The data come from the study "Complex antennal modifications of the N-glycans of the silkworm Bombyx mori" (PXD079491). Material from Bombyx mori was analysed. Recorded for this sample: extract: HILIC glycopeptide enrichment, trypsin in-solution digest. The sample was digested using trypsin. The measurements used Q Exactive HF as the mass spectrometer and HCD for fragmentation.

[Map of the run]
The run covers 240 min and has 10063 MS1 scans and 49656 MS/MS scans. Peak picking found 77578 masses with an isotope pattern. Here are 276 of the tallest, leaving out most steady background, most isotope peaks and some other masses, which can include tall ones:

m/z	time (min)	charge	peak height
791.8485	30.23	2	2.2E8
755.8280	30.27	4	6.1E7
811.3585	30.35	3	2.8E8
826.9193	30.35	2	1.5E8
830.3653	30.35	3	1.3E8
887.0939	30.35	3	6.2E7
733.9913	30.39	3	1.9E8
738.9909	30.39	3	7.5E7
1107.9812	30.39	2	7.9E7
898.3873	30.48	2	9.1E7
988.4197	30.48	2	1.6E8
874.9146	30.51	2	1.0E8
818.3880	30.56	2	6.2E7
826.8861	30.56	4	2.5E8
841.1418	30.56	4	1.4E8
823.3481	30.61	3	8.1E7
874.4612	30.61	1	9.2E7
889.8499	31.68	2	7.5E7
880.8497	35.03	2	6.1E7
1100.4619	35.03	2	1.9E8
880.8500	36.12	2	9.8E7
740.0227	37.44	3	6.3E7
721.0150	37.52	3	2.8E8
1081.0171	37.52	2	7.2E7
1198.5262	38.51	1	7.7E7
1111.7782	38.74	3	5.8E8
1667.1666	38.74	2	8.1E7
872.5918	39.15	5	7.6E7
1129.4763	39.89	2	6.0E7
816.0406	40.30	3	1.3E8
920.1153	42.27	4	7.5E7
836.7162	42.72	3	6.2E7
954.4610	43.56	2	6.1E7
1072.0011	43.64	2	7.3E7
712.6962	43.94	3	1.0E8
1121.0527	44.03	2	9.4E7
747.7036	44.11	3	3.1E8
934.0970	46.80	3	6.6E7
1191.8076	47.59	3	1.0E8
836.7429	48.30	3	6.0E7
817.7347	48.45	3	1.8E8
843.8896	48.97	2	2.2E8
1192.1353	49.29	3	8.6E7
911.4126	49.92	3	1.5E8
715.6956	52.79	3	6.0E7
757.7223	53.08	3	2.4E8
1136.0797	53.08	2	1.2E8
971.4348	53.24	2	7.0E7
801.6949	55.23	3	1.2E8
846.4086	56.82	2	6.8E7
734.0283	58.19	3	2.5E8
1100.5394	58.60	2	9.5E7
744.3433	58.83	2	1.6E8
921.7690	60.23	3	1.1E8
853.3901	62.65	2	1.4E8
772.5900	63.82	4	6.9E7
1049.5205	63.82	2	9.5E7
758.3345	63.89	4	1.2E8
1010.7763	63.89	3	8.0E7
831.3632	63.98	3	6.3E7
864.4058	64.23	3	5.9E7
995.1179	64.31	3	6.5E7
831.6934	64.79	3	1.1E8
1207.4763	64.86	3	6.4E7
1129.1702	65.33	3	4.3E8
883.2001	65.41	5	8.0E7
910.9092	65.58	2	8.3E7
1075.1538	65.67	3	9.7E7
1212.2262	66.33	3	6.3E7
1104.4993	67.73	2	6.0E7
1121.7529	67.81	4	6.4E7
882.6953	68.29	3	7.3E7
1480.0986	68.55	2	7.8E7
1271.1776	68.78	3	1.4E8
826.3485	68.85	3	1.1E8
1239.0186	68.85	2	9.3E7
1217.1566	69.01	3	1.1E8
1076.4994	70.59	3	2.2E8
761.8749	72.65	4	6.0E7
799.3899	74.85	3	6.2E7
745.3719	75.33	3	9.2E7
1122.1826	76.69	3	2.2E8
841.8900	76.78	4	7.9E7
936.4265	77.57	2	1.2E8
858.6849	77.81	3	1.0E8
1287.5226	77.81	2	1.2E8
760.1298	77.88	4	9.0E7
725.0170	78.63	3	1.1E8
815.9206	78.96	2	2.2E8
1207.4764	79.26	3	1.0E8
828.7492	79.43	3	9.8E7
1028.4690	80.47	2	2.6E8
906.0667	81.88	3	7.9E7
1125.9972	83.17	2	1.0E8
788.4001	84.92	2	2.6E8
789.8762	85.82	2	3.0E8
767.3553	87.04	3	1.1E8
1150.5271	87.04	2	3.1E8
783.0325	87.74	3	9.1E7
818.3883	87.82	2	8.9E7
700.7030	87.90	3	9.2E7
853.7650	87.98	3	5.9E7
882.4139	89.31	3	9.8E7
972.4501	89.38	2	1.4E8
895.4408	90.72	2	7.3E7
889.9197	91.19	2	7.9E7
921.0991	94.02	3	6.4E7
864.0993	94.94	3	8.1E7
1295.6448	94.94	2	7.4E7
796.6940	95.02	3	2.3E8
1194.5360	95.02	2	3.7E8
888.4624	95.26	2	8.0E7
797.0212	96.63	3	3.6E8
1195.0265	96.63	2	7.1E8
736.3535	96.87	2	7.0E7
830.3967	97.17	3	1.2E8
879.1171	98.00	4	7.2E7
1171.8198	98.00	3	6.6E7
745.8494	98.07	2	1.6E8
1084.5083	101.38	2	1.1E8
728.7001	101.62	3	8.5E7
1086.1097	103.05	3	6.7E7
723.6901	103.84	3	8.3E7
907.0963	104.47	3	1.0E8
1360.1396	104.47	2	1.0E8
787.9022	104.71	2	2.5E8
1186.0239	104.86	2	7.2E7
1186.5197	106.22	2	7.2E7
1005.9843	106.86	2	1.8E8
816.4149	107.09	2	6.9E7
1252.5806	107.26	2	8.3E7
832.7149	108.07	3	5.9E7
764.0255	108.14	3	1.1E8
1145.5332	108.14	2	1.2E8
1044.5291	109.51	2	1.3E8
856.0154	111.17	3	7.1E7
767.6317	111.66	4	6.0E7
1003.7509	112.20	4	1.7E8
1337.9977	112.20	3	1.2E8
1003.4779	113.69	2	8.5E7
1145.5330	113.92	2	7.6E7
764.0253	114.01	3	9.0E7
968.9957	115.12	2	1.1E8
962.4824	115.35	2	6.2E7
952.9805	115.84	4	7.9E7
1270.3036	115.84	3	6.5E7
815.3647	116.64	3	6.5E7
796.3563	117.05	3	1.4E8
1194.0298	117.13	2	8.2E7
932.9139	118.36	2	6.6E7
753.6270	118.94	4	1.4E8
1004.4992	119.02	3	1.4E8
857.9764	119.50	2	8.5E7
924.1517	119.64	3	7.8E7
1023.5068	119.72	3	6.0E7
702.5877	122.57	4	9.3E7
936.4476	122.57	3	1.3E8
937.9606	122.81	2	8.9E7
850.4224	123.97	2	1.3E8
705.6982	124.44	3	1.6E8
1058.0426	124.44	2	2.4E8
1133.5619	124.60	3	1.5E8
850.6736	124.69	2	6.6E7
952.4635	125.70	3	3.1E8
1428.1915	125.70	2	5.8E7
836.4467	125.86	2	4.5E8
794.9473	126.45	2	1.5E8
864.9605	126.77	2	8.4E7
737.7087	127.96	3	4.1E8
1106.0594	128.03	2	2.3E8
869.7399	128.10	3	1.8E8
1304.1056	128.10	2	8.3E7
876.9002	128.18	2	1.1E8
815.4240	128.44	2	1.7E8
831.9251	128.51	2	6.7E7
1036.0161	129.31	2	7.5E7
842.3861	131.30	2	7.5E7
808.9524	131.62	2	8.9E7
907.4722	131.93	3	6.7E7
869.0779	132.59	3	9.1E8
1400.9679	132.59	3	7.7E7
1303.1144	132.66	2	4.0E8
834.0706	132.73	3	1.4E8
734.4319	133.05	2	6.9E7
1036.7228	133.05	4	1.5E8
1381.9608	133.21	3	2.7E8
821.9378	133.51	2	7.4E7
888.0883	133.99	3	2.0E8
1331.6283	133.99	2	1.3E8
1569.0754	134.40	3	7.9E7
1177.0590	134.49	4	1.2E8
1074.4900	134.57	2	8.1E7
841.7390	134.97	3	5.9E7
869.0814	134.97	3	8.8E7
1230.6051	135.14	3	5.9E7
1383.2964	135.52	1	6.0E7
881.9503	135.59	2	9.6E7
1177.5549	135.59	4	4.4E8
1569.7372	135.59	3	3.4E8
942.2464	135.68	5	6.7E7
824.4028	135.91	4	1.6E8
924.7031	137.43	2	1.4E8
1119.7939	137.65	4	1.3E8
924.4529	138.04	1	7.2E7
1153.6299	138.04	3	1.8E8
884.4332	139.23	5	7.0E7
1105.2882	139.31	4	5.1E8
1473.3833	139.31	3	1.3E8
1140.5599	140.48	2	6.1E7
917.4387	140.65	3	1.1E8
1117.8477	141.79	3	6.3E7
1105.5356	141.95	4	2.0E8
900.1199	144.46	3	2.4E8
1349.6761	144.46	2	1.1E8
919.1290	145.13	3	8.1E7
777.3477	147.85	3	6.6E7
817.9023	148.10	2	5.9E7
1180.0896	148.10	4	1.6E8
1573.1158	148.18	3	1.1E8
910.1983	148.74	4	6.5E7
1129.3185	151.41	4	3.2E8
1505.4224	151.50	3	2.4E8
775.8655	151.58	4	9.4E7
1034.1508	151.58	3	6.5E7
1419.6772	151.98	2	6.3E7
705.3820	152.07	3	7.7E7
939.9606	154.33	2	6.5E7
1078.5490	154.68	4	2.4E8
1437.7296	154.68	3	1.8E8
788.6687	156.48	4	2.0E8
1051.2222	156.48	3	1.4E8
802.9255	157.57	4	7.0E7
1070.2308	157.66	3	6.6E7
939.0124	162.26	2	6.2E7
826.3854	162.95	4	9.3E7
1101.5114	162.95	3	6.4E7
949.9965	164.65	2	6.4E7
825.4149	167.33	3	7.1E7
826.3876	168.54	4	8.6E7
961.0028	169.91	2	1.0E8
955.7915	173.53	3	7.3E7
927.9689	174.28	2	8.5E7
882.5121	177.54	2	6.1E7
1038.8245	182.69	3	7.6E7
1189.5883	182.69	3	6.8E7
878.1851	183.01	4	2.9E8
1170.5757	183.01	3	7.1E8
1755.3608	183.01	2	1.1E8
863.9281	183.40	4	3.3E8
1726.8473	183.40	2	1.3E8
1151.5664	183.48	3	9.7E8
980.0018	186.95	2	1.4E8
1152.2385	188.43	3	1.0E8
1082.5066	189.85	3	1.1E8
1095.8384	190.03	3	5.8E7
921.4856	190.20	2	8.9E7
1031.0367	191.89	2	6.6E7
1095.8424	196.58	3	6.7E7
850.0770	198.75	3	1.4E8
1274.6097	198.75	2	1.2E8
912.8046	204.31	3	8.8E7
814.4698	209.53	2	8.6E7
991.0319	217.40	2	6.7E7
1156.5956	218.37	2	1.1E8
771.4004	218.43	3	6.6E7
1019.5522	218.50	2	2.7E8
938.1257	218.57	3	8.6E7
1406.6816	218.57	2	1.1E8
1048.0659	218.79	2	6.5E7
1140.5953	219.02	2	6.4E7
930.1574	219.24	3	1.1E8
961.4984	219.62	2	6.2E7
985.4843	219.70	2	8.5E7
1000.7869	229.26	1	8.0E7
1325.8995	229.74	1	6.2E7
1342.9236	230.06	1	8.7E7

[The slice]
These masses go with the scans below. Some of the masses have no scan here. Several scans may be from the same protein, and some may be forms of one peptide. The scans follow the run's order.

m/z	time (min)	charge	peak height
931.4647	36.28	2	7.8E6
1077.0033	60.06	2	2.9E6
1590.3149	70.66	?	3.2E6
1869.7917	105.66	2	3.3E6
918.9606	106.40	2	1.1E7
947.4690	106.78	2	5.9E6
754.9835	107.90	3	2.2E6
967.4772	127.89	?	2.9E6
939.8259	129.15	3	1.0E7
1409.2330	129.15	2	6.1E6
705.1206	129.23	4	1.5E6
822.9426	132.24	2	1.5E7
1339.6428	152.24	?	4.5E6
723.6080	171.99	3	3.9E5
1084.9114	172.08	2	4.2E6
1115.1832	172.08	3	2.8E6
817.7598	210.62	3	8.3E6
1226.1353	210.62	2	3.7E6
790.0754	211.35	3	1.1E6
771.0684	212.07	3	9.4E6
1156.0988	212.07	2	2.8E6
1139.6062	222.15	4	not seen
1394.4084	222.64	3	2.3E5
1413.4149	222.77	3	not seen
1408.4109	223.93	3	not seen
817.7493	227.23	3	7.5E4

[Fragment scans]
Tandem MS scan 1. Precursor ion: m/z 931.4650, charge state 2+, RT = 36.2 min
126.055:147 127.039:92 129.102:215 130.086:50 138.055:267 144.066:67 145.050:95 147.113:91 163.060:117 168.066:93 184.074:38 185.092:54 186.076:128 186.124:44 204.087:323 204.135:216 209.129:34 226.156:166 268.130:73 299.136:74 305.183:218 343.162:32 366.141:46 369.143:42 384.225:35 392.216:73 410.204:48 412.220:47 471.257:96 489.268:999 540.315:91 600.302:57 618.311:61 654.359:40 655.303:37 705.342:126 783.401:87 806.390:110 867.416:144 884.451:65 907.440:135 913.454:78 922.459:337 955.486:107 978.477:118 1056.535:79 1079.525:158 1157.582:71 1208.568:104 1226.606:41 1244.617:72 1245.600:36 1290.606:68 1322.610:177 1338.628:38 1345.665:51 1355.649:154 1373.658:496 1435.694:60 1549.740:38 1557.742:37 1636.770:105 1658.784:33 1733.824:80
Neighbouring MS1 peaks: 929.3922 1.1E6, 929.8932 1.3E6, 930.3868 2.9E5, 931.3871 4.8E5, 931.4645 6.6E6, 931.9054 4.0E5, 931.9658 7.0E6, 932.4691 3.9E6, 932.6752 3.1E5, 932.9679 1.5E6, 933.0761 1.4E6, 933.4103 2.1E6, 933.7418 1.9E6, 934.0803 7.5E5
Labelled peaks: y(1) +K (147.113), y(2) +G (204.135), y(3) +T (305.183), y(4) +S (392.216), y(5) +P (489.268), y(6) +E (618.311), y(7) +S (705.342), y(8) +T (806.390), y(9) +T (907.440), y(10) +A (978.477), y(11) +T (1079.525), y(12) +E (1208.568), y(13) +N (1322.610), y(14) +L (1435.694), y(15) +N (1549.740), y(16) +S (1636.770), y(17) +P (1733.824), y(17)++ (867.416), b(2) +KP (226.156), b(5) +SNL (540.315), b(6) +N (654.359), b(7) +E (783.401), b(8) +T (884.451), b(9) +A (955.486), b(10) +T (1056.535), b(11) +T (1157.582), b(12) +S (1244.617), b(13) +E (1373.658), b(15) +PS (1557.742), b(16) +T (1658.784), y(1)-H2O (129.102), y(1)-NH3 (130.086), y(2)-H2O (186.124), y(5)-H2O (471.257), y(6)-H2O (600.302), b(2)-NH3 (209.129), b(4)-NH3 (410.204), b(12)-H2O (1226.606), b(13)-H2O (1355.649), a(13) (1345.665), precursor-H2O++ (922.459), internal PS (185.092), internal PSN (299.136), internal PSTG (343.162), internal PSNL (412.220), internal PSNLNE (655.303)
Proposed peptide: KPSNLNETATTSEPSTGK, 99%

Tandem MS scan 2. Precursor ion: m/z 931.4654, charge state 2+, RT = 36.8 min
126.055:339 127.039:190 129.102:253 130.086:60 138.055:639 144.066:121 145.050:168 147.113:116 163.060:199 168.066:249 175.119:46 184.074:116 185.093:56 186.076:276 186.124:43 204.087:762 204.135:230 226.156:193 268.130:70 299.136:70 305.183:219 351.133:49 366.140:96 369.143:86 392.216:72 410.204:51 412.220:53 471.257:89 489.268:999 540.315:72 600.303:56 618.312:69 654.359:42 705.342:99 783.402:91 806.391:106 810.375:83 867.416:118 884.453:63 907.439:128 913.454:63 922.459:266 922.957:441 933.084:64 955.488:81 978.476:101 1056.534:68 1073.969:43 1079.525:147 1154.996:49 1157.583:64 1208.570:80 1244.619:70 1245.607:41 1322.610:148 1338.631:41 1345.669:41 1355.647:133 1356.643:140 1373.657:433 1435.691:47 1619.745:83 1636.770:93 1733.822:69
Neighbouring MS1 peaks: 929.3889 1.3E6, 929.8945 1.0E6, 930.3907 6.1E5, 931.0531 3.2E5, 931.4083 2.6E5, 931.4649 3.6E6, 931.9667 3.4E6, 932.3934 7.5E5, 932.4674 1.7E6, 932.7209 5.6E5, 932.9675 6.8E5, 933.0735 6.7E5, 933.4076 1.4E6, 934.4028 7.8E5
Same precursor as scan 1. Recurring here: that scan's y(10), y(11), y(12), y(13), y(14), y(16), y(17) and y(17)++.
Labelled peaks: y(1) +K (147.113), y(2) +G (204.135), y(3) +T (305.183), y(4) +S (392.216), y(5) +P (489.268), y(6) +E (618.312), y(7) +S (705.342), y(8) +T (806.391), y(9) +T (907.439), y(10) +A (978.476), y(11) +T (1079.525), y(12) +E (1208.570), y(13) +N (1322.610), y(14) +L (1435.691), y(16) +SN (1636.770), y(17) +P (1733.822), y(17)++ (867.416), b(2) +KP (226.156), b(5) +SNL (540.315), b(6) +N (654.359), b(7) +E (783.402), b(8) +T (884.453), b(9) +A (955.488), b(10) +T (1056.534), b(11) +T (1157.583), b(12) +S (1244.619), b(13) +E (1373.657), y(1)-H2O (129.102), y(1)-NH3 (130.086), y(2)-H2O (186.124), y(5)-H2O (471.257), y(6)-H2O (600.303), y(16)-NH3 (1619.745), y(16)-NH3++ (810.375), b(4)-NH3 (410.204), b(13)-H2O (1355.647), b(13)-NH3 (1356.643), a(13) (1345.669), precursor-H2O++ (922.459), precursor-NH3++ (922.957), internal PS (185.093), internal PSN (299.136), internal PSNL (412.220)
Proposed peptide: KPSNLNETATTSEPSTGK, 99%

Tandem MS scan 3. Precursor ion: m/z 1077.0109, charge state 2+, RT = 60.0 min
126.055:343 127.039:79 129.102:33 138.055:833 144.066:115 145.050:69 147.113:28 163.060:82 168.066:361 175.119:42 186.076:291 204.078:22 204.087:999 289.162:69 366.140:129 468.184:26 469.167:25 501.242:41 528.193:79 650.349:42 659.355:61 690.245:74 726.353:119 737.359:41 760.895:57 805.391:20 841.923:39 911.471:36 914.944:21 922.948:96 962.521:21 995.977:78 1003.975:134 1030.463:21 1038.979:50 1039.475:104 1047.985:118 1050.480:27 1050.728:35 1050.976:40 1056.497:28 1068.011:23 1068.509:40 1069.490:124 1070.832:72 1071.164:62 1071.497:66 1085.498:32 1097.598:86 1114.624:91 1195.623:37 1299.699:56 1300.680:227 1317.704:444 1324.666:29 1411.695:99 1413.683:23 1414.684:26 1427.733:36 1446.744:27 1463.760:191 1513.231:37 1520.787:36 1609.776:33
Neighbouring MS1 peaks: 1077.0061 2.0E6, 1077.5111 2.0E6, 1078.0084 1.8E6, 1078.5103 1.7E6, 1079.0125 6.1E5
Labelled peaks: -
Proposed peptide: none found

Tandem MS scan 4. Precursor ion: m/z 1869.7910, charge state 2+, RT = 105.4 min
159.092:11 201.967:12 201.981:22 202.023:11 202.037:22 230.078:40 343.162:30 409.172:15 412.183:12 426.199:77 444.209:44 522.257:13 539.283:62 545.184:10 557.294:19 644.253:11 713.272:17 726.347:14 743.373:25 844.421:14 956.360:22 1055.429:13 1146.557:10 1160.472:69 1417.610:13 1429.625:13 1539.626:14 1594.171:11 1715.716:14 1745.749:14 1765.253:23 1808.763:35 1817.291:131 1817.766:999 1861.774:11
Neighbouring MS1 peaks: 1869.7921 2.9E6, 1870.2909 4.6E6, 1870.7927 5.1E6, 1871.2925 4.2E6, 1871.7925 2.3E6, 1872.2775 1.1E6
Labelled peaks: -
Proposed peptide: no confident match

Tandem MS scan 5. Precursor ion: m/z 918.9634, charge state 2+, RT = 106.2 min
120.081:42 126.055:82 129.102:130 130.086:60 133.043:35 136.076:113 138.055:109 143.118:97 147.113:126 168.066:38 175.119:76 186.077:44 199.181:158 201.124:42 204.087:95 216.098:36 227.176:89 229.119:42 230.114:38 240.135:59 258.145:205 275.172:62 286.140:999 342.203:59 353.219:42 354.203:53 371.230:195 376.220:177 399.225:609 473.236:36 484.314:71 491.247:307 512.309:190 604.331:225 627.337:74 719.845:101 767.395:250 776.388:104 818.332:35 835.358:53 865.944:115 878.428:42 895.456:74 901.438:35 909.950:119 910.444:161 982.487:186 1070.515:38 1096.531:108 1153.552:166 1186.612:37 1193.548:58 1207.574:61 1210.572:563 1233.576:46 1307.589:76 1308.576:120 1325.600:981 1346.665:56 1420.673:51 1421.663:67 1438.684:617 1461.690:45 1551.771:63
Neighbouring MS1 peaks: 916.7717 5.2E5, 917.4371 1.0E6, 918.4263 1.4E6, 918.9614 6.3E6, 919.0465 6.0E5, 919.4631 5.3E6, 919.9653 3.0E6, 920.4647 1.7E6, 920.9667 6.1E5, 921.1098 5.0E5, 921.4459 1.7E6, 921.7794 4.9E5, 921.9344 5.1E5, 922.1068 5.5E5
Labelled peaks: y(1) +K (147.113), y(2) +Q (275.172), y(3) +T (376.220), y(4) +D (491.247), y(5) +L (604.331), y(6) +Y (767.395), y(7) +Q (895.456), y(8) +S (982.487), y(9) +N (1096.531), y(10) +G (1153.552), y(11) +G (1210.572), y(12) +D (1325.600), y(13) +I (1438.684), y(13)++ (719.845), y(14) +I (1551.771), y(14)++ (776.388), b(3) +GDI (286.140), b(4) +I (399.225), b(5) +I (512.309), b(6) +D (627.337), b(11) (1070.515), b(12) +Y (1233.576), b(13) +L (1346.665), b(14) +D (1461.690), y(1)-H2O (129.102), y(1)-NH3 (130.086), y(4)-H2O (473.236), y(7)-NH3 (878.428), y(11)-NH3 (1193.548), y(12)-H2O (1307.589), y(12)-NH3 (1308.576), y(13)-H2O (1420.673), y(13)-NH3 (1421.663), a(3) (258.145), a(4) (371.230), a(5) (484.314), precursor-H2O++ (909.950), precursor-NH3++ (910.444), internal II-CO (199.181), internal DI-CO (201.124), internal SQ (216.098), internal II (227.176), internal DI (229.119), internal TQ (230.114), internal DII (342.203), Imm-Y (136.076)
Proposed peptide: GDIIIDGGNSQYLDTQK, 99%

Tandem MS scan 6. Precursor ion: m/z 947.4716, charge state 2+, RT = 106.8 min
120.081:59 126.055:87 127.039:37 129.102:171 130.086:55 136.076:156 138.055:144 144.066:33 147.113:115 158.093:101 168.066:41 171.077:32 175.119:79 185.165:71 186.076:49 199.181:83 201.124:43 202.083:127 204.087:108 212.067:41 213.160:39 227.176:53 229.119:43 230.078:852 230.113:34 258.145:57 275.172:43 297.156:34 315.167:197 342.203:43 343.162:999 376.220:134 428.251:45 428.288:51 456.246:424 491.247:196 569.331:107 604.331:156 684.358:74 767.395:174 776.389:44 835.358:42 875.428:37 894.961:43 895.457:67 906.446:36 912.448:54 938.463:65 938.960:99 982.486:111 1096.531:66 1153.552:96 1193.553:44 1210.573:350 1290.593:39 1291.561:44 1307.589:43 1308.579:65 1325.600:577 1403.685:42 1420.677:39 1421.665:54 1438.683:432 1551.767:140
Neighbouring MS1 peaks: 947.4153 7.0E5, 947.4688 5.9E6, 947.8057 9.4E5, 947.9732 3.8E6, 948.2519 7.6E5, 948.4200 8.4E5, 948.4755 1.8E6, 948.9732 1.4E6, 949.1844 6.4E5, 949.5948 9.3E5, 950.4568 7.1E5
Against scan 5, this peptide measures about 57.02 Da heavier. The peaks in common include that scan's y(8), y(9), y(10), y(11), y(12), y(13), y(14) and y(14)++. Moved by the same mass: scan 5's b(3) to 343.162, b(4) to 456.246, b(5) to 569.331, b(6) to 684.358, b(12) to 1290.593.
Labelled peaks: y(1) +K (147.113), y(2) +Q (275.172), y(3) +T (376.220), y(4) +D (491.247), y(5) +L (604.331), y(6) +Y (767.395), y(7) +Q (895.457), y(8) +S (982.486), y(9) +N (1096.531), y(10) +G (1153.552), y(11) +G (1210.573), y(12) +D (1325.600), y(13) +I (1438.683), y(14) +I (1551.767), y(14)++ (776.389), b(2) +[Carbamidomethyl]-GD (230.078), b(3) +I (343.162), b(4) +I (456.246), b(5) +I (569.331), b(6) +D (684.358), b(9) +GGN (912.448), b(12) +SQY (1290.593), b(13) +L (1403.685), y(1)-H2O (129.102), y(1)-NH3 (130.086), y(2)-NH3 (258.145), y(11)-NH3 (1193.553), y(12)-H2O (1307.589), y(12)-NH3 (1308.579), y(13)-H2O (1420.677), y(13)-NH3 (1421.665), b(2)-H2O (212.067), a(2) (202.083), a(3) (315.167), a(4) (428.251), precursor-H2O++ (938.463), precursor-NH3++ (938.960), internal II-CO (199.181), internal DI-CO (201.124), internal II (227.176), internal DI (229.119), internal TQ (230.113), internal DII (342.203), Imm-Y (136.076)
Proposed peptide: [Carbamidomethyl]-GDIIIDGGNSQYLDTQK, 65%

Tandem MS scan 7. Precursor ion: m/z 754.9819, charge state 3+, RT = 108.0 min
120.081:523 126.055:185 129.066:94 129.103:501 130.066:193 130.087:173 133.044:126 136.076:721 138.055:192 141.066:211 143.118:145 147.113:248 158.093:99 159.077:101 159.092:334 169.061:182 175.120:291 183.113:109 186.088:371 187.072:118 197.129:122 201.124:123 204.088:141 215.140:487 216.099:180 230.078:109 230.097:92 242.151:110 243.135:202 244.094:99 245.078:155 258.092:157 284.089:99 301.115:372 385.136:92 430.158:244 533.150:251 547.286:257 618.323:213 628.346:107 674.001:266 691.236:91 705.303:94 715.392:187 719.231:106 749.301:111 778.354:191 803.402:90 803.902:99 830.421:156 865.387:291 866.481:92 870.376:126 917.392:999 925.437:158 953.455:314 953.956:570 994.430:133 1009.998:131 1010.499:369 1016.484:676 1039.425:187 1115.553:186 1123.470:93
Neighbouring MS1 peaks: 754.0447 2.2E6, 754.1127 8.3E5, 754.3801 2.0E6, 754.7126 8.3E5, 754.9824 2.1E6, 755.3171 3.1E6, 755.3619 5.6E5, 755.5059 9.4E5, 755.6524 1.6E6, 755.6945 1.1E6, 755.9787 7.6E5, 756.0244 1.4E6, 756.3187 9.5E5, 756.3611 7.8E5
Labelled peaks: y(1) +K (147.113), y(3)++ +FV (197.129), y(7) (715.392), y(8) +D (830.421), y(10) +GE (1016.484), y(11) +V (1115.553), y(16)++ (917.392), y(18)++ +DE (1039.425), b(2) +AN (186.088), b(3) +D (301.115), b(4) +E (430.158), y(1)-H2O (129.103), y(1)-NH3 (130.087), b(2)-NH3 (169.061), b(3)-NH3 (284.089), a(2) (158.093), precursor-NH3+++ (749.301), internal DGA (244.094), internal PC[Carbamidomethyl]C[Carbamidomethyl]D (533.150), internal PC[Carbamidomethyl]C[Carbamidomethyl]DW (719.231), Imm-F (120.081), Imm-C(cam) (133.044), Imm-W (159.092)
Proposed peptide: ANDEPC[Carbamidomethyl]C[Carbamidomethyl]DWVGEDGAGHFVK, 90%

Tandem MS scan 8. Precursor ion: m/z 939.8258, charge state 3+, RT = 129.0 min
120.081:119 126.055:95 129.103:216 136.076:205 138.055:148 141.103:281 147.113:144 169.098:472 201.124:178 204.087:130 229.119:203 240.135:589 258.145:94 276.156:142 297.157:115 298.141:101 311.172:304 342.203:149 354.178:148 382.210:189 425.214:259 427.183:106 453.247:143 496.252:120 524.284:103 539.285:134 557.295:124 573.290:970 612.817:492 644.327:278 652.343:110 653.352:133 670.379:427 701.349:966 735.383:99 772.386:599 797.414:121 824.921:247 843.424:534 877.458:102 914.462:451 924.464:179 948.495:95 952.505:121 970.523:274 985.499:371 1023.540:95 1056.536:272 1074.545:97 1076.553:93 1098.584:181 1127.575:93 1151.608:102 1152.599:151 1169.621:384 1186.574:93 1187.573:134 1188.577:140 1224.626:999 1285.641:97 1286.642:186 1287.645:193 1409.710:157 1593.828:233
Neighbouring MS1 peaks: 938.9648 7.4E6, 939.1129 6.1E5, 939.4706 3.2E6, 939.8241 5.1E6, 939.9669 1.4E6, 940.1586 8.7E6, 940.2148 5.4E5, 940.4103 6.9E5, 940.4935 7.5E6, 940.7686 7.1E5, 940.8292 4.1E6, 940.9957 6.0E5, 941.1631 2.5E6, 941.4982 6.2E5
Labelled peaks: y(1) +K (147.113), y(2) +E (276.156), y(5) +PAE (573.290), y(6) +A (644.327), y(7) +G (701.349), y(8) +A (772.386), y(9) +A (843.424), y(10) +A (914.462), y(11) +A (985.499), y(12) +A (1056.536), y(13) +A (1127.575), y(14) +P (1224.626), y(14)++ (612.817), y(17) +GGA (1409.710), y(20)++ +PAA (824.921), y(23)++ +GAA (924.464), y(27)++ (1074.545), b(2) +DL (229.119), b(3) +I (342.203), b(5) +TN (557.295), b(6) +I (670.379), b(10) (970.523), b(12) +GA (1098.584), b(13) +A (1169.621), b(19) (1593.828), y(1)-H2O (129.103), y(2)-H2O (258.145), b(5)-H2O (539.285), b(6)-NH3 (653.352), b(8)-NH3 (797.414), b(10)-H2O (952.505), b(13)-H2O (1151.608), b(13)-NH3 (1152.599), a(2) (201.124), internal AP-CO (141.103), internal AP (169.098), internal AAP (240.135), internal GAAP (297.157), internal PAE (298.141), internal AAPA (311.172), internal PAAGG (354.178), internal PAAAA (382.210), internal PAAGGA (425.214), internal PAEE (427.183), internal PAAAAA (453.247)
Proposed peptide: DLITNIGSGVGAAPAAGGAPAAAAAAGAPAEEK, 99%

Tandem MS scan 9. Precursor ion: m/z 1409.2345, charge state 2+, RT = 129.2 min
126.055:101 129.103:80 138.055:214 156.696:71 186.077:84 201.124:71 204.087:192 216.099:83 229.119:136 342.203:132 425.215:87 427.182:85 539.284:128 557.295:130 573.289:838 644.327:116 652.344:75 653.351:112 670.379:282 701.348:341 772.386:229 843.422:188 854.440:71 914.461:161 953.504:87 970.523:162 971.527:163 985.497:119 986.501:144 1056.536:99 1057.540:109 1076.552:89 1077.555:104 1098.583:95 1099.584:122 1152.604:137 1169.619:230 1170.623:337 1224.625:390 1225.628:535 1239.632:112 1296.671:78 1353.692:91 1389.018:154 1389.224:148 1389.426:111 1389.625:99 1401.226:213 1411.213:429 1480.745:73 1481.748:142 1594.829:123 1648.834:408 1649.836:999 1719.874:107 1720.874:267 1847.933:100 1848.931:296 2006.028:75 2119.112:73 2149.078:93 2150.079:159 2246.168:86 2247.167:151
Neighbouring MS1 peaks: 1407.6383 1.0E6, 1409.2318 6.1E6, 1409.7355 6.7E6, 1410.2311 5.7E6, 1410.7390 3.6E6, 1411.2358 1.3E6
Same neutral mass as scan 8, at another charge and at about the same time. Recurring here: that scan's y(6), y(7), y(8), y(9), y(10), y(11), y(12) and y(14).
Labelled peaks: y(5) (573.289), y(6) +A (644.327), y(7) +G (701.348), y(8) +A (772.386), y(9) +A (843.422), y(10) +A (914.461), y(11) +A (985.497), y(12) +A (1056.536), y(14) +PA (1224.625), y(18) (1480.745), y(20) +PA (1648.834), y(21) +A (1719.874), y(23) +GA (1847.933), b(2) +DL (229.119), b(3) +I (342.203), b(5) +TN (557.295), b(6) +I (670.379), b(10) (970.523), b(12) +GA (1098.583), b(13) +A (1169.619), y(1)-H2O (129.103), b(5)-H2O (539.284), b(6)-NH3 (653.351), b(10)-NH3 (953.504), b(13)-NH3 (1152.604), a(2) (201.124), internal TN (216.099), internal PAAGGA (425.215), internal PAEE (427.182), b(10) isotope (971.527), y(11) isotope (986.501), y(12) isotope (1057.540), b(12) isotope (1099.584), y(14) isotope (1225.628)
Proposed peptide: DLITNIGSGVGAAPAAGGAPAAAAAAGAPAEEK, 99%

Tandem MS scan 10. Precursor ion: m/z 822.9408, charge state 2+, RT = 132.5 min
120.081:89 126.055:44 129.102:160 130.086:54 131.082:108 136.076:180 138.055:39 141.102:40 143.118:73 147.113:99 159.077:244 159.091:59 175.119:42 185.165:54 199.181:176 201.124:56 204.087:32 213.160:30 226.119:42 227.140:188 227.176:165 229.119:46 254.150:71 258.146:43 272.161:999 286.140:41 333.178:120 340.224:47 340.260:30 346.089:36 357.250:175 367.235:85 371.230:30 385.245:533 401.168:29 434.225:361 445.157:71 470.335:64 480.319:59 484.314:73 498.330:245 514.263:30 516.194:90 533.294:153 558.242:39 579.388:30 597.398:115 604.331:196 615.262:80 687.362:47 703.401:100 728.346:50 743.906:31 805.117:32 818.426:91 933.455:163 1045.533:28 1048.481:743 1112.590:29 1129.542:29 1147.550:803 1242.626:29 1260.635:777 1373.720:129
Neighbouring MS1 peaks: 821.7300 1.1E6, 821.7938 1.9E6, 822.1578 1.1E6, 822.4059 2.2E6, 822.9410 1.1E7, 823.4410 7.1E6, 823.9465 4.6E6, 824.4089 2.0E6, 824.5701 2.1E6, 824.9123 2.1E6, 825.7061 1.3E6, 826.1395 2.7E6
Labelled peaks: y(1) +K (147.113), y(3) +GE (333.178), y(4) +T (434.225), y(5) +V (533.294), y(6) +A (604.331), y(7) +V (703.401), y(8) +D (818.426), y(9) +D (933.455), y(10) +D (1048.481), y(11) +V (1147.550), y(12) +L (1260.635), y(13) +I (1373.720), y(13)++ (687.362), y(14)++ +L (743.906), b(2) +SA (159.077), b(3) +L (272.161), b(4) +I (385.245), b(5) +L (498.330), b(6) +V (597.398), b(11) (1112.590), y(1)-H2O (129.102), y(1)-NH3 (130.086), y(2)-H2O (258.146), y(11)-H2O (1129.542), y(12)-H2O (1242.626), b(3)-H2O (254.150), b(4)-H2O (367.235), b(5)-H2O (480.319), b(6)-H2O (579.388), a(2) (131.082), a(4) (357.250), a(5) (470.335), internal LV-CO (185.165), internal LI-CO (199.181), internal VT (201.124), internal LV (213.160), internal LI (227.176), internal DVA (286.140), internal LIL (340.260), internal DDD (346.089), internal VAVT (371.230), internal DDVA (401.168), internal VDDD (445.157)
Proposed peptide: SALILVDDDVAVTGEK, 99%

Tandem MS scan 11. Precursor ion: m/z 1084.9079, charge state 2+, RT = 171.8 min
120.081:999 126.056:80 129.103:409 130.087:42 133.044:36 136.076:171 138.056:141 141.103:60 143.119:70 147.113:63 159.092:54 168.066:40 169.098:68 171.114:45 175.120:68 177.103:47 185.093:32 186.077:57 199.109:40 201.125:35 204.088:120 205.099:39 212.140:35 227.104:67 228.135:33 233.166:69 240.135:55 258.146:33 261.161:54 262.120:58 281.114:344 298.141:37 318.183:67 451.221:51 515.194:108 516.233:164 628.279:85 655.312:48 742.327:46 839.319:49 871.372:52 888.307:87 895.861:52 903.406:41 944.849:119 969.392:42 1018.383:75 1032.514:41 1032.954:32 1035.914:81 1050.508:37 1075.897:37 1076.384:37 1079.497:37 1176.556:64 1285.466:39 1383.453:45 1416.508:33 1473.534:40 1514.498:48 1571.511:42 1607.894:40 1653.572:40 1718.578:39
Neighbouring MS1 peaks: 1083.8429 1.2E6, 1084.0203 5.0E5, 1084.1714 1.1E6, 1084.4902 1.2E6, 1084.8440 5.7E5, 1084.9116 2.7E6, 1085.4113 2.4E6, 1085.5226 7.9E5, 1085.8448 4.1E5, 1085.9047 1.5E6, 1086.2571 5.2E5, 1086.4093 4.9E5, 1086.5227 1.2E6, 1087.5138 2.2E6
Labelled peaks: y(2) +FD (281.114), y(4) +GL (451.221), y(6) +GF (655.312), y(14) (1653.572), b(2) +KE (258.146), b(4) +EE (516.233), b(6) +PE (742.327), b(7) +E (871.372), b(11) (1383.453), b(12) +M (1514.498), b(13) +G (1571.511), b(14) +F (1718.578), b(15)++ +G (888.307), b(16)++ +L (944.849), b(17)++ +F (1018.383), b(2)-H2O (240.135), b(11)-H3PO4 (1285.466), b(12)-H3PO4 (1416.508), b(13)-H3PO4 (1473.534), b(15)-H3PO4++ (839.319), b(16)-H3PO4++ (895.861), b(17)-H3PO4++ (969.392), precursor-H3PO4++ (1035.914), precursor-H2O++ (1075.897), precursor-NH3++ (1076.384), internal GL-CO (143.119), internal GL (171.114), internal GF-CO (177.103), internal EP-CO (199.109), internal GF (205.099), internal EP (227.104), internal LF-CO (233.166), internal LF (261.161), internal GFG (262.120), internal FGL (318.183), Imm-F (120.081)
Proposed peptide: KEEEPEES[Phospho]DDDMGFGLFD, 95%

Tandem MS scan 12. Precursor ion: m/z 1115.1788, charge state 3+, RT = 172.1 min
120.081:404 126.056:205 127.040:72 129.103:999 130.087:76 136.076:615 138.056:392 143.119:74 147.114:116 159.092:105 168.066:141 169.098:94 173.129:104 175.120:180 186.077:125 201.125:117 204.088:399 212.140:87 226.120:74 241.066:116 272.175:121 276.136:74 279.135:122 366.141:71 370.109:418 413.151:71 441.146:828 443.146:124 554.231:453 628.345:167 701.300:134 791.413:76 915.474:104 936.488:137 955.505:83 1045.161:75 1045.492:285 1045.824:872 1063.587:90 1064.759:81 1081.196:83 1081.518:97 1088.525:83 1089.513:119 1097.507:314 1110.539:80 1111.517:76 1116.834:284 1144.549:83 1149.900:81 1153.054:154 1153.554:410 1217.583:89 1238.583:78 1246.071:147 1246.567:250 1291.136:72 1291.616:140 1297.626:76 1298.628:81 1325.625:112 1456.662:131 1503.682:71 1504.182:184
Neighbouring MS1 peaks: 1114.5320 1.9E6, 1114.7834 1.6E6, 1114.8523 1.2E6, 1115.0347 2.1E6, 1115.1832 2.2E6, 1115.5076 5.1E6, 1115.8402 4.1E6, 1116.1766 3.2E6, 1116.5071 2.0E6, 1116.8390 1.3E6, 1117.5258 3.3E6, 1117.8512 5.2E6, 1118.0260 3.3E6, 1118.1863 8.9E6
Labelled peaks: -
Proposed peptide: not identified

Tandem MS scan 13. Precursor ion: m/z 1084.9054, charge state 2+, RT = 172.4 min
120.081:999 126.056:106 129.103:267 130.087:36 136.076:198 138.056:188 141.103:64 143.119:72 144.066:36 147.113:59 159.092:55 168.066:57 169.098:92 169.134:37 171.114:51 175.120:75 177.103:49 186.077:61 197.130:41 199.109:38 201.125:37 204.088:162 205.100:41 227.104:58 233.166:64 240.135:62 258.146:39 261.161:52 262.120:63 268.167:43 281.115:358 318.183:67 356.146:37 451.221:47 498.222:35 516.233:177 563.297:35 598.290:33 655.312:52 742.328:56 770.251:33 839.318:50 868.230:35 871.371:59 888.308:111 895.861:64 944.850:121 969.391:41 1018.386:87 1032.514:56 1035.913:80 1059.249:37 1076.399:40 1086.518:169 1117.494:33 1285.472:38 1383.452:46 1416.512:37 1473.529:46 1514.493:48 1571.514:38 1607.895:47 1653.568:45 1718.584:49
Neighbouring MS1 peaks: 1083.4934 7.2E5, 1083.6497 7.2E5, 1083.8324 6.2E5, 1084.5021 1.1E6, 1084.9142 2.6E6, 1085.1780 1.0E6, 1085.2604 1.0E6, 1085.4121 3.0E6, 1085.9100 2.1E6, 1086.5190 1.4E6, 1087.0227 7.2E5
The same precursor as scan 11. Recurring here: scan 11's b(14), b(15)++, b(16)++, b(17)++, y(2), y(4), y(6) and y(14).
Labelled peaks: y(2) +FD (281.115), y(4) +GL (451.221), y(5) +F (598.290), y(6) +G (655.312), y(14) (1653.568), b(2) +KE (258.146), b(4) +EE (516.233), b(6) +PE (742.328), b(7) +E (871.371), b(11) (1383.452), b(12) +M (1514.493), b(13) +G (1571.514), b(14) +F (1718.584), b(15)++ +G (888.308), b(16)++ +L (944.850), b(17)++ +F (1018.386), b(2)-H2O (240.135), b(4)-H2O (498.222), b(11)-H3PO4 (1285.472), b(12)-H3PO4 (1416.512), b(13)-H3PO4 (1473.529), b(15)-H3PO4++ (839.318), b(16)-H3PO4++ (895.861), b(17)-H3PO4++ (969.391), precursor-H3PO4++ (1035.913), precursor-NH3++ (1076.399), internal GL-CO (143.119), internal GL (171.114), internal GF-CO (177.103), internal EP-CO (199.109), internal GF (205.100), internal EP (227.104), internal LF-CO (233.166), internal LF (261.161), internal GFG (262.120), internal FGL (318.183), internal EEP (356.146), Imm-F (120.081)
Proposed peptide: KEEEPEES[Phospho]DDDMGFGLFD, 95%

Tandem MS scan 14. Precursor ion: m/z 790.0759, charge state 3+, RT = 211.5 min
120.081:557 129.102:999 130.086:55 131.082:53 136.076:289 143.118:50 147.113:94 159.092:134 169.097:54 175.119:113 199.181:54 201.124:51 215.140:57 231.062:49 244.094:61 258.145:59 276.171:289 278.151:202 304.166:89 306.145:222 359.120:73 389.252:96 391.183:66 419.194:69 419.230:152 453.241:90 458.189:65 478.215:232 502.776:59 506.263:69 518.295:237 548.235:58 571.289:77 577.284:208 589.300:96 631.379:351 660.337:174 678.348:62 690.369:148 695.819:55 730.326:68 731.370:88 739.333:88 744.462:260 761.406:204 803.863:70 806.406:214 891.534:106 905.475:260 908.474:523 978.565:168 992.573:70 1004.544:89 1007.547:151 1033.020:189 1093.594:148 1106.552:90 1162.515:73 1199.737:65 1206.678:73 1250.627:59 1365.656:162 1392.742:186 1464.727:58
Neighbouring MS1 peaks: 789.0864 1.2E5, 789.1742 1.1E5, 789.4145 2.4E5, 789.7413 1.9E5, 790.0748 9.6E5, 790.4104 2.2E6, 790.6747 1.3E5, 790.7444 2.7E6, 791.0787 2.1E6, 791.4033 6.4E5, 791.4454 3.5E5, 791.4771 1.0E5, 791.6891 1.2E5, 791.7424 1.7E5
Labelled peaks: y(1) +R (175.119), y(3) +IT (389.252), y(4) +E (518.295), y(5) +I (631.379), y(6) +L (744.462), y(7) +F (891.534), y(8) +S (978.565), y(9) +D (1093.594), y(10) +L (1206.678), y(12) +GE (1392.742), y(17)++ (1033.020), y(18)++ +F (1106.552), b(2) +[Carbamidomethyl]-VF (304.166), b(3) +D (419.194), b(4) +E (548.235), b(9) (1162.515), b(11)++ +LD (695.819), b(12)++ +S (739.333), b(12)-H2O++ (730.326), b(13)-H2O++ (803.863), a(1) (129.102), internal IT (215.140), Imm-F (120.081), Imm-W (159.092)
Proposed peptide: [Carbamidomethyl]-VFDEWNKGELDSFLIEITR, 85%

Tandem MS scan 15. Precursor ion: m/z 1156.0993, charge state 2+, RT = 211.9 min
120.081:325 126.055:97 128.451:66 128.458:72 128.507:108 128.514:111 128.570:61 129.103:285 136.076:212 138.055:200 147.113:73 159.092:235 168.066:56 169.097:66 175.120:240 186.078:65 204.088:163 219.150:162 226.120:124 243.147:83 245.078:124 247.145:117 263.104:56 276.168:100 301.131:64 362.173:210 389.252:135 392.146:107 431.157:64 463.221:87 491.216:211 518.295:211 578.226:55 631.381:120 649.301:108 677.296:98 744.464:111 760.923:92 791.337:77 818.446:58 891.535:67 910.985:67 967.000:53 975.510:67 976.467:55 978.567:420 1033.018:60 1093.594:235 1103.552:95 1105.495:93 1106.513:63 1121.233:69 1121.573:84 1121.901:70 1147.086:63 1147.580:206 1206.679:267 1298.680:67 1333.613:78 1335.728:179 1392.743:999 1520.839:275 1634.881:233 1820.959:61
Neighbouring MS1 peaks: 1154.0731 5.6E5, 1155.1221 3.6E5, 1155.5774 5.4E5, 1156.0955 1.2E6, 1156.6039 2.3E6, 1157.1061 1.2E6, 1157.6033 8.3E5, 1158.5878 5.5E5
Relative to scan 14, the neutral mass is about 57.02 Da lighter. Recurring here: that scan's y(5), y(6), y(7), y(8), y(9), y(10), y(12) and y(17)++. Moved by the same mass: scan 14's b(2) to 247.145, b(3) to 362.173, b(4) to 491.216, b(9) to 1105.495.
Labelled peaks: y(1) +R (175.120), y(2) +T (276.168), y(3) +I (389.252), y(4) +E (518.295), y(5) +I (631.381), y(6) +L (744.464), y(7) +F (891.535), y(8) +S (978.567), y(9) +D (1093.594), y(10) +L (1206.679), y(11) +E (1335.728), y(12) +G (1392.743), y(13) +K (1520.839), y(13)++ (760.923), y(14) +N (1634.881), y(15) +W (1820.959), y(15)++ (910.985), y(16)++ +E (975.510), y(17)++ +D (1033.018), b(2) +VF (247.145), b(3) +D (362.173), b(4) +E (491.216), b(5) +W (677.296), b(6) +N (791.337), b(9) +KGE (1105.495), b(11) +LD (1333.613), y(16)-NH3++ (967.000), a(2) (219.150), a(4) (463.221), a(5) (649.301), precursor-H2O++ (1147.086), precursor-NH3++ (1147.580), internal NK (243.147), internal DE (245.078), internal FD (263.104), internal WN (301.131), internal FDE (392.146), internal DEW (431.157), internal FDEW (578.226), Imm-F (120.081), Imm-W (159.092)
Proposed peptide: VFDEWNKGELDSFLIEITR, 99%

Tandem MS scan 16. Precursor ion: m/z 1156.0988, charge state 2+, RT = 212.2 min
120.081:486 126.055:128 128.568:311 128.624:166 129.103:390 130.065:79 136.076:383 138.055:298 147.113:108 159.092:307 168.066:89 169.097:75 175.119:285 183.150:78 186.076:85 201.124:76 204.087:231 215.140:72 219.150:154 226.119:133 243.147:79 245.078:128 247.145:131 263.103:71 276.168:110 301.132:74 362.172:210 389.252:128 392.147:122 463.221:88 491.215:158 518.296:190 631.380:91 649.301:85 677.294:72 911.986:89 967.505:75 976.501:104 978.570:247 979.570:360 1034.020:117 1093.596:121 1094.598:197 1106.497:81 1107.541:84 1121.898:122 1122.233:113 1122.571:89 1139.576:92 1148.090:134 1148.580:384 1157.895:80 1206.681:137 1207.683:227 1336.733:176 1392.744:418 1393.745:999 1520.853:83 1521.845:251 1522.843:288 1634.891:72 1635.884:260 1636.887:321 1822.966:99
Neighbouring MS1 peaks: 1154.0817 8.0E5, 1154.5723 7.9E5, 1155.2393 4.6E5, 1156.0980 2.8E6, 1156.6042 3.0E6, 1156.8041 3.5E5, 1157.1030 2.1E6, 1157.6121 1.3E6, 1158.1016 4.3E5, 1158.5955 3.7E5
Same precursor as scan 15 and at about the same time. Shared peaks include scan 15's y(4), y(5), y(8), y(9), y(10), y(12), y(13) and y(14).
Labelled peaks: y(1) +R (175.119), y(2) +T (276.168), y(3) +I (389.252), y(4) +E (518.296), y(5) +I (631.380), y(8) +SFL (978.570), y(9) +D (1093.596), y(10) +L (1206.681), y(12) +GE (1392.744), y(13) +K (1520.853), y(14) +N (1634.891), b(2) +VF (247.145), b(3) +D (362.172), b(4) +E (491.215), b(5) +W (677.294), a(2) (219.150), a(4) (463.221), a(5) (649.301), internal FDE (392.147), Imm-F (120.081), Imm-W (159.092)
Proposed peptide: VFDEWNKGELDSFLIEITR, 99%

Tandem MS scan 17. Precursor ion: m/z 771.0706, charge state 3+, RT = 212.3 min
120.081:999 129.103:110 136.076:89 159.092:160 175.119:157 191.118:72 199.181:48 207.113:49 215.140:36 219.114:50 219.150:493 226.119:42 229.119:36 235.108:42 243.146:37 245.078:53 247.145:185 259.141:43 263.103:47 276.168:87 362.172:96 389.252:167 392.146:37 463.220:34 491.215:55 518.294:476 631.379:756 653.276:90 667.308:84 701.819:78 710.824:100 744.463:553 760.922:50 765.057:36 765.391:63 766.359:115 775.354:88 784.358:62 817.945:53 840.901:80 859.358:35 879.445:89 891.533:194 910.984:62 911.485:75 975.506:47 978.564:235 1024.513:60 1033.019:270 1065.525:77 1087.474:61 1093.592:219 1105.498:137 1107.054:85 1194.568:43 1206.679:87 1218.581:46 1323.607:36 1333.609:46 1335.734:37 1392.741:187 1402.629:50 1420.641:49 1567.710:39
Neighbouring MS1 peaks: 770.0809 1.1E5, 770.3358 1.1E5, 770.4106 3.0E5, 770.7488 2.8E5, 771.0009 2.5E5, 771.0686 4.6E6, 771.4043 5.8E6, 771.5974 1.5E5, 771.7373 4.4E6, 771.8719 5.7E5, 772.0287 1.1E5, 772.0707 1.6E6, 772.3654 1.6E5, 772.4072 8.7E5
The same neutral mass as scan 15, in a different charge state and at about the same time. The peaks in common include scan 15's y(8), y(9), y(10), y(12), y(13)++, y(15)++, y(16)++ and y(17)++.
Labelled peaks: y(1) +R (175.119), y(2) +T (276.168), y(3) +I (389.252), y(4) +E (518.294), y(5) +I (631.379), y(6) +L (744.463), y(7) +F (891.533), y(8) +S (978.564), y(9) +D (1093.592), y(10) +L (1206.679), y(12) +GE (1392.741), y(13)++ +K (760.922), y(14)++ +N (817.945), y(15)++ +W (910.984), y(16)++ +E (975.506), y(17)++ +D (1033.019), b(2) +VF (247.145), b(3) +D (362.172), b(4) +E (491.215), b(9) (1105.498), b(10) +L (1218.581), b(11) +D (1333.609), b(11)++ (667.308), b(12) +S (1420.641), b(12)++ (710.824), b(13) +F (1567.710), b(13)++ (784.358), b(14)++ +L (840.901), y(2)-NH3 (259.141), y(17)-NH3++ (1024.513), b(12)-H2O (1402.629), b(12)-H2O++ (701.819), b(13)-H2O++ (775.354), a(2) (219.150), a(4) (463.220), precursor-H2O+++ (765.057), precursor-NH3+++ (765.391), internal SF-CO (207.113), internal IT (215.140), internal LD (229.119), internal SF (235.108), internal NK (243.146), internal DE (245.078), internal FD (263.103), internal FDE (392.146), Imm-F (120.081), Imm-W (159.092), y(15)++ isotope (911.485)
Proposed peptide: VFDEWNKGELDSFLIEITR, 99%
Looks chimeric with: AFEEWLLSEMMR/2 at m/z 771.37, with b(2) (219.114), y(5) (653.276), y(6) (766.359), y(7) (879.445), y(8) (1065.525), y(9) (1194.568), y(10) (1323.607)

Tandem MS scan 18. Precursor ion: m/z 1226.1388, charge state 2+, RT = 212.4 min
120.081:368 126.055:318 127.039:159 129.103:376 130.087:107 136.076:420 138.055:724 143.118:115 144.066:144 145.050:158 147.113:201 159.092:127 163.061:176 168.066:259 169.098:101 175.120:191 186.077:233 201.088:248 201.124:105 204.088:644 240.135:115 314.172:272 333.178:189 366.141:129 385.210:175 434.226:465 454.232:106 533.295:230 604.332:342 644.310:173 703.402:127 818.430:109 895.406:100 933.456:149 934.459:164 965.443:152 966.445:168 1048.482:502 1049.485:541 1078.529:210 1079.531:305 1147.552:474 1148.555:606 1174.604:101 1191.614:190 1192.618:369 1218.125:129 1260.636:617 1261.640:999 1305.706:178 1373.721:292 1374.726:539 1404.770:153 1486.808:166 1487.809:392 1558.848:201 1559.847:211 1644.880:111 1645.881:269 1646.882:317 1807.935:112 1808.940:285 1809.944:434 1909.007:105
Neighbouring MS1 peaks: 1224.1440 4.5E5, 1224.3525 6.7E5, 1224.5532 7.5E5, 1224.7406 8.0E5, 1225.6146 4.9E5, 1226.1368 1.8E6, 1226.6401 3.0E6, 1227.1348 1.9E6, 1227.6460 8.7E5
Relative to scan 10, this peptide measures about 806.40 Da heavier. Shared peaks include that scan's y(6), y(7), y(8), y(9), y(10), y(11), y(12) and y(13).
Labelled peaks: y(1) +K (147.113), y(3) +GE (333.178), y(4) +T (434.226), y(5) +V (533.295), y(6) +A (604.332), y(7) +V (703.402), y(8) +D (818.430), y(9) +D (933.456), y(10) +D (1048.482), y(11) +V (1147.552), y(12) +L (1260.636), y(13) +I (1373.721), y(14) +L (1486.808), y(16) +SA (1644.880), y(17) +Y (1807.935), b(2) +AE (201.088), b(3) +L (314.172), b(4) +A (385.210), b(6) +C[Carbamidomethyl]V (644.310), b(9) +YSA (965.443), b(10) +L (1078.529), b(11) +I (1191.614), y(1)-H2O (129.103), y(1)-NH3 (130.087), Imm-Y (136.076), y(9) isotope (934.459), b(9) isotope (966.445), y(10) isotope (1049.485), y(11) isotope (1148.555)
Proposed peptide: AELAC[Carbamidomethyl]VYSALILVDDDVAVTGEK, 99%

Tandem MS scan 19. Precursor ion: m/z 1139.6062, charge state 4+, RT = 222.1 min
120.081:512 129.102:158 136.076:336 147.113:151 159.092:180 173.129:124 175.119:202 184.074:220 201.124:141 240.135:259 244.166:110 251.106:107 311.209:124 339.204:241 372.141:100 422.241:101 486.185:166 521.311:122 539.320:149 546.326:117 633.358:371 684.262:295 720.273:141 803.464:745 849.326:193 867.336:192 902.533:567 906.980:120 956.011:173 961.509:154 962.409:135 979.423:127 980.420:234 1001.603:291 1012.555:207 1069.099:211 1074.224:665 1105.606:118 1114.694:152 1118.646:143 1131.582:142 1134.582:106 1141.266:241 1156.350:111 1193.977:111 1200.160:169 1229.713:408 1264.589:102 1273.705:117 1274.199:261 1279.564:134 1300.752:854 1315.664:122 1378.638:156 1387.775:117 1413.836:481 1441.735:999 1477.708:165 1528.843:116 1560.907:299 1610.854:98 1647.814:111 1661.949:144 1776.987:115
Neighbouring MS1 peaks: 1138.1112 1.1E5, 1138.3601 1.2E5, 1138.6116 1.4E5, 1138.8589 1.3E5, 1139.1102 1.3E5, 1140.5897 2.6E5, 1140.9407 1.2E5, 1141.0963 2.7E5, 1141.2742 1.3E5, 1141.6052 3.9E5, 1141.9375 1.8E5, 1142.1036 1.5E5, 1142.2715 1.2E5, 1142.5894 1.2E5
Labelled peaks: y(1) +R (175.119), y(15)++ (956.011), y(16)++ +L (1012.555), y(17)++ +L (1069.099), y(18)++ +V (1118.646), y(19)++ +Y (1200.160), y(20)++ +F (1273.705), b(2) +SY (251.106), Imm-F (120.081), Imm-Y (136.076), Imm-W (159.092), y(20)++ isotope (1274.199)
Proposed peptide: SYTNAENVVPTSTFSAINLFYVLLVPAVILWYAYWRMSR, 60%
Looks chimeric with: SGETEDTFIADLVVGLSTGQIK/2 at m/z 1140.60, with y(1) (147.113), y(5) (546.326), y(6) (633.358), b(7) (720.273), y(8) (803.464), b(8) (867.336), y(9) (902.533), b(9) (980.420), y(10) (1001.603), y(11) (1114.694), y(12) (1229.713), y(13) (1300.752), b(13) (1378.638), y(14) (1413.836), b(14) (1477.708), y(15) (1560.907), b(16) (1647.814), y(16) (1661.949), y(17) (1776.987)

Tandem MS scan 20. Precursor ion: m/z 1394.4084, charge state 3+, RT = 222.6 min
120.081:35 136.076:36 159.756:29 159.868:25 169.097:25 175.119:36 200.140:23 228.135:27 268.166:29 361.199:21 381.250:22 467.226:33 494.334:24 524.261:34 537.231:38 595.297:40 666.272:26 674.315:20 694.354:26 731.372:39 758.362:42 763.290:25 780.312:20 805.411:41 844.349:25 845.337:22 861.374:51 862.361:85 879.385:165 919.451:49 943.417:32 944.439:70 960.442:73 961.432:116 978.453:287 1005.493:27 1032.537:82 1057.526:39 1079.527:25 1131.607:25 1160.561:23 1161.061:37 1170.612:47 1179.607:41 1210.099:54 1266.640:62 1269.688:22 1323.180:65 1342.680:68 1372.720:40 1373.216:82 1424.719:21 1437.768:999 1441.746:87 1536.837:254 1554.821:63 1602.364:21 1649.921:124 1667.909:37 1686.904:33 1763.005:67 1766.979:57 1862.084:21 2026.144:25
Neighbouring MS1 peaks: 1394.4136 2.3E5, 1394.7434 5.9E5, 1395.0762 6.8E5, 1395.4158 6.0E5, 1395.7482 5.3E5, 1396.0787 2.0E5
Labelled peaks: y(1) +R (175.119), y(2) +W (361.199), y(3) +Y (524.261), y(4) +A (595.297), y(5) +Y (758.362), y(6) +W (944.439), y(7) +L (1057.526), y(8) +I (1170.612), y(9) +V (1269.688), y(11) +PA (1437.768), y(12) +V (1536.837), y(13) +L (1649.921), y(14) +L (1763.005), y(15) +V (1862.084), y(27)++ (1602.364), b(5) (537.231), b(6) +E (666.272), b(7) +N (780.312), b(8) +V (879.385), b(9) +V (978.453), b(7)-NH3 (763.290), b(8)-H2O (861.374), b(8)-NH3 (862.361), b(9)-H2O (960.442), b(9)-NH3 (961.432), internal PA (169.097), internal IN-CO (200.140), internal IN (228.135), internal VPA (268.166), internal LVPA (381.250), internal PAVIL (494.334), Imm-F (120.081), Imm-Y (136.076)
Proposed peptide: SYTNAENVVPTSTFSAINLFYVLLVPAVILWYAYWR, 99%

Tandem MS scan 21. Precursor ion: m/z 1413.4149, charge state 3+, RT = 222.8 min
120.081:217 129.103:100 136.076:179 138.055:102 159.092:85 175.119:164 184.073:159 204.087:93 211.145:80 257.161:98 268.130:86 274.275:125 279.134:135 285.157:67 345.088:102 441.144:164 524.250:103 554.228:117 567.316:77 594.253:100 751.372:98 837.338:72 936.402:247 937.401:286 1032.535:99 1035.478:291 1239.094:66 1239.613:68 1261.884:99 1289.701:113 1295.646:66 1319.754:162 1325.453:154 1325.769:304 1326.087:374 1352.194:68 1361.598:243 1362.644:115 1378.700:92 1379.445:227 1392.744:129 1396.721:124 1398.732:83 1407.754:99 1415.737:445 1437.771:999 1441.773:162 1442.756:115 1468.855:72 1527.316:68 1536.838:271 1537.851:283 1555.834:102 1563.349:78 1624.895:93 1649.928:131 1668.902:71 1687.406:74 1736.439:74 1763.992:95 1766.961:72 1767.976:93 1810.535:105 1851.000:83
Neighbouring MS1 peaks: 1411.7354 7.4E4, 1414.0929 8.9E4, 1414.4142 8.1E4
Labelled peaks: y(1) +R (175.119), y(11) (1437.771), y(12) +V (1536.838), y(13) +L (1649.928), b(5) (594.253), b(7) +EN (837.338), b(8) +V (936.402), b(9) +V (1035.478), Imm-F (120.081), Imm-Y (136.076), Imm-W (159.092), b(8) isotope (937.401), y(12) isotope (1537.851)
Proposed peptide: [Carbamidomethyl]-SYTNAENVVPTSTFSAINLFYVLLVPAVILWYAYWR, 35%

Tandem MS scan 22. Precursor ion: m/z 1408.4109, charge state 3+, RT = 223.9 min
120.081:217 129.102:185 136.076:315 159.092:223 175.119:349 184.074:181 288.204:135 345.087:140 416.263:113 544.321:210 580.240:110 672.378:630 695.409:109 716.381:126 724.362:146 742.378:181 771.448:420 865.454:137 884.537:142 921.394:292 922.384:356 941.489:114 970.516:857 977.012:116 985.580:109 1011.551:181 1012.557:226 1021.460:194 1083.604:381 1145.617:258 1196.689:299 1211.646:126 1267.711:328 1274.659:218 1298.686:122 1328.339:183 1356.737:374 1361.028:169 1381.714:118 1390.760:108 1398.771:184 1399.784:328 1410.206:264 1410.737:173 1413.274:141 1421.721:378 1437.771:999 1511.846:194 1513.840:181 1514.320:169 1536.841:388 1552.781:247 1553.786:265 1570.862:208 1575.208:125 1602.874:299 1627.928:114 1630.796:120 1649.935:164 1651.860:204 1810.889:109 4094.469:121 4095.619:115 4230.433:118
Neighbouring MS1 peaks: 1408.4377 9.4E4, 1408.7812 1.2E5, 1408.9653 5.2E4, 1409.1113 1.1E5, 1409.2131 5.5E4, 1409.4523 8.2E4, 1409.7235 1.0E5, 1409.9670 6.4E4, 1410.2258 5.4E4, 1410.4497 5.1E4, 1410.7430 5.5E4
Relative to scan 20, this peptide measures about 42.01 Da heavier. Recurring here: that scan's y(1), y(11), y(12) and y(13). Moved by the same mass: that scan's b(8) to 921.394.
Labelled peaks: y(1) +R (175.119), y(11) (1437.771), y(12) +V (1536.841), y(13) +L (1649.935), b(8) (921.394), Imm-F (120.081), Imm-Y (136.076), Imm-W (159.092)
Proposed peptide: [Acetyl]-SYTNAENVVPTSTFSAINLFYVLLVPAVILWYAYWR, 60%

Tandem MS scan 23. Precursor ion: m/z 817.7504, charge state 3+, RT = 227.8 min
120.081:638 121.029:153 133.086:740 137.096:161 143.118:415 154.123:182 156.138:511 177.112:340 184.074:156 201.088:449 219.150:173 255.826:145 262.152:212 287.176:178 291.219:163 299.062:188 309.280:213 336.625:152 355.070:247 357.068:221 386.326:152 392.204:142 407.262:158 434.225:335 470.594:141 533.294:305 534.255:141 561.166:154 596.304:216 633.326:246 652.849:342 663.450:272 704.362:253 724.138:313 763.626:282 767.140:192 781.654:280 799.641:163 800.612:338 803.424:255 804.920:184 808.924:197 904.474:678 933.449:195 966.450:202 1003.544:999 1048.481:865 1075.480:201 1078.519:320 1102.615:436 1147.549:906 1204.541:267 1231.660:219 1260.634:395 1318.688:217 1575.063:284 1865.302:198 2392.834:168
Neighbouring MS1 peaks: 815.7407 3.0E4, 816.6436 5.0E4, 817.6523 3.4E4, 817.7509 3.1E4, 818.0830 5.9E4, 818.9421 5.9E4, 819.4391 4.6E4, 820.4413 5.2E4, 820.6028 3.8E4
Same neutral mass as scan 18, in a different charge state, but 15 min later. Shared peaks include scan 18's b(2), b(10), y(4), y(5), y(9), y(10), y(11) and y(12).
Labelled peaks: y(4) (434.225), y(5) +V (533.294), y(9) (933.449), y(10) +D (1048.481), y(11) +V (1147.549), y(12) +L (1260.634), y(17)++ (904.474), b(2) +AE (201.088), b(10) (1078.519)
Proposed peptide: AELAC[Carbamidomethyl]VYSALILVDDDVAVTGEK, 90%

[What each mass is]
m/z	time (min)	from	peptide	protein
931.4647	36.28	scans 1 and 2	KPSNLNETATTSEPSTGK	CYP4G22
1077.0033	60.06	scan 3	unknown	-
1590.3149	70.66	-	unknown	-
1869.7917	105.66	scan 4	unknown	-
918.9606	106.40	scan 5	GDIIIDGGNSQYLDTQK	6-phosphogluconate dehydrogenase, decarboxylating (Q1HPX8)
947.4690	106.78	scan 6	[Carbamidomethyl]-GDIIIDGGNSQYLDTQK (uncertain)	6-phosphogluconate dehydrogenase, decarboxylating (Q1HPX8), if the peptide is right
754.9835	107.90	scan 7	ANDEPC[Carbamidomethyl]C[Carbamidomethyl]DWVGEDGAGHFVK	6-phosphogluconate dehydrogenase, decarboxylating (Q1HPX8)
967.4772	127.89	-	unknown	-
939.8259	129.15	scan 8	DLITNIGSGVGAAPAAGGAPAAAAAAGAPAEEK	RpP1
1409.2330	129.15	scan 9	DLITNIGSGVGAAPAAGGAPAAAAAAGAPAEEK	RpP1
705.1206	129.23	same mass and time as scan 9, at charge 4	DLITNIGSGVGAAPAAGGAPAAAAAAGAPAEEK	RpP1
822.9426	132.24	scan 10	SALILVDDDVAVTGEK	RpP1
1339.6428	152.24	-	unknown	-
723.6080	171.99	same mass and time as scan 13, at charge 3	KEEEPEES[Phospho]DDDMGFGLFD	RpP1
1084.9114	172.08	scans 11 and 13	KEEEPEES[Phospho]DDDMGFGLFD	RpP1
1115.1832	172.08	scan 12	unknown	-
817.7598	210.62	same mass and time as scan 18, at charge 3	AELAC[Carbamidomethyl]VYSALILVDDDVAVTGEK	RpP1
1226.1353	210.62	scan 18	AELAC[Carbamidomethyl]VYSALILVDDDVAVTGEK	RpP1
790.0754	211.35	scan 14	[Carbamidomethyl]-VFDEWNKGELDSFLIEITR	6-phosphogluconate dehydrogenase, decarboxylating (Q1HPX8)
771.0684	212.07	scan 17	VFDEWNKGELDSFLIEITR	6-phosphogluconate dehydrogenase, decarboxylating (Q1HPX8)
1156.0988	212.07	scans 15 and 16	VFDEWNKGELDSFLIEITR	6-phosphogluconate dehydrogenase, decarboxylating (Q1HPX8)
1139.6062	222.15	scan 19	SYTNAENVVPTSTFSAINLFYVLLVPAVILWYAYWRMSR (uncertain)	CYP4G22, if the peptide is right
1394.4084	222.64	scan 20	SYTNAENVVPTSTFSAINLFYVLLVPAVILWYAYWR	CYP4G22
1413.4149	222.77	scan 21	[Carbamidomethyl]-SYTNAENVVPTSTFSAINLFYVLLVPAVILWYAYWR (only a guess)	CYP4G22, if the peptide is right
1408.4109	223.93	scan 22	[Acetyl]-SYTNAENVVPTSTFSAINLFYVLLVPAVILWYAYWR (uncertain)	CYP4G22, if the peptide is right
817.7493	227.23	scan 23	AELAC[Carbamidomethyl]VYSALILVDDDVAVTGEK	RpP1

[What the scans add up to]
- Scans 1, 2 and 20: 2 peptides of Cytochrome P450 (CYP4G22, L0N705). These scans cover residues 2-37 and 278-295 of its 558 residues. Scans 19, 21 and 22 may belong here too.
- Scans 5, 7, 14, 15, 16 and 17: 3 peptides of 6-phosphogluconate dehydrogenase, decarboxylating (733113, Q1HPX8). These scans cover residues 97-113, 166-185 and 220-238 of its 483 residues. Scan 6 may belong here too.
- Scans 8, 9, 10, 11, 13, 18 and 23: 4 peptides of Large ribosomal subunit protein P1 (RpP1, Q5UAU0). These scans cover residues 5-27, 58-90 and 95-112 of its 112 residues.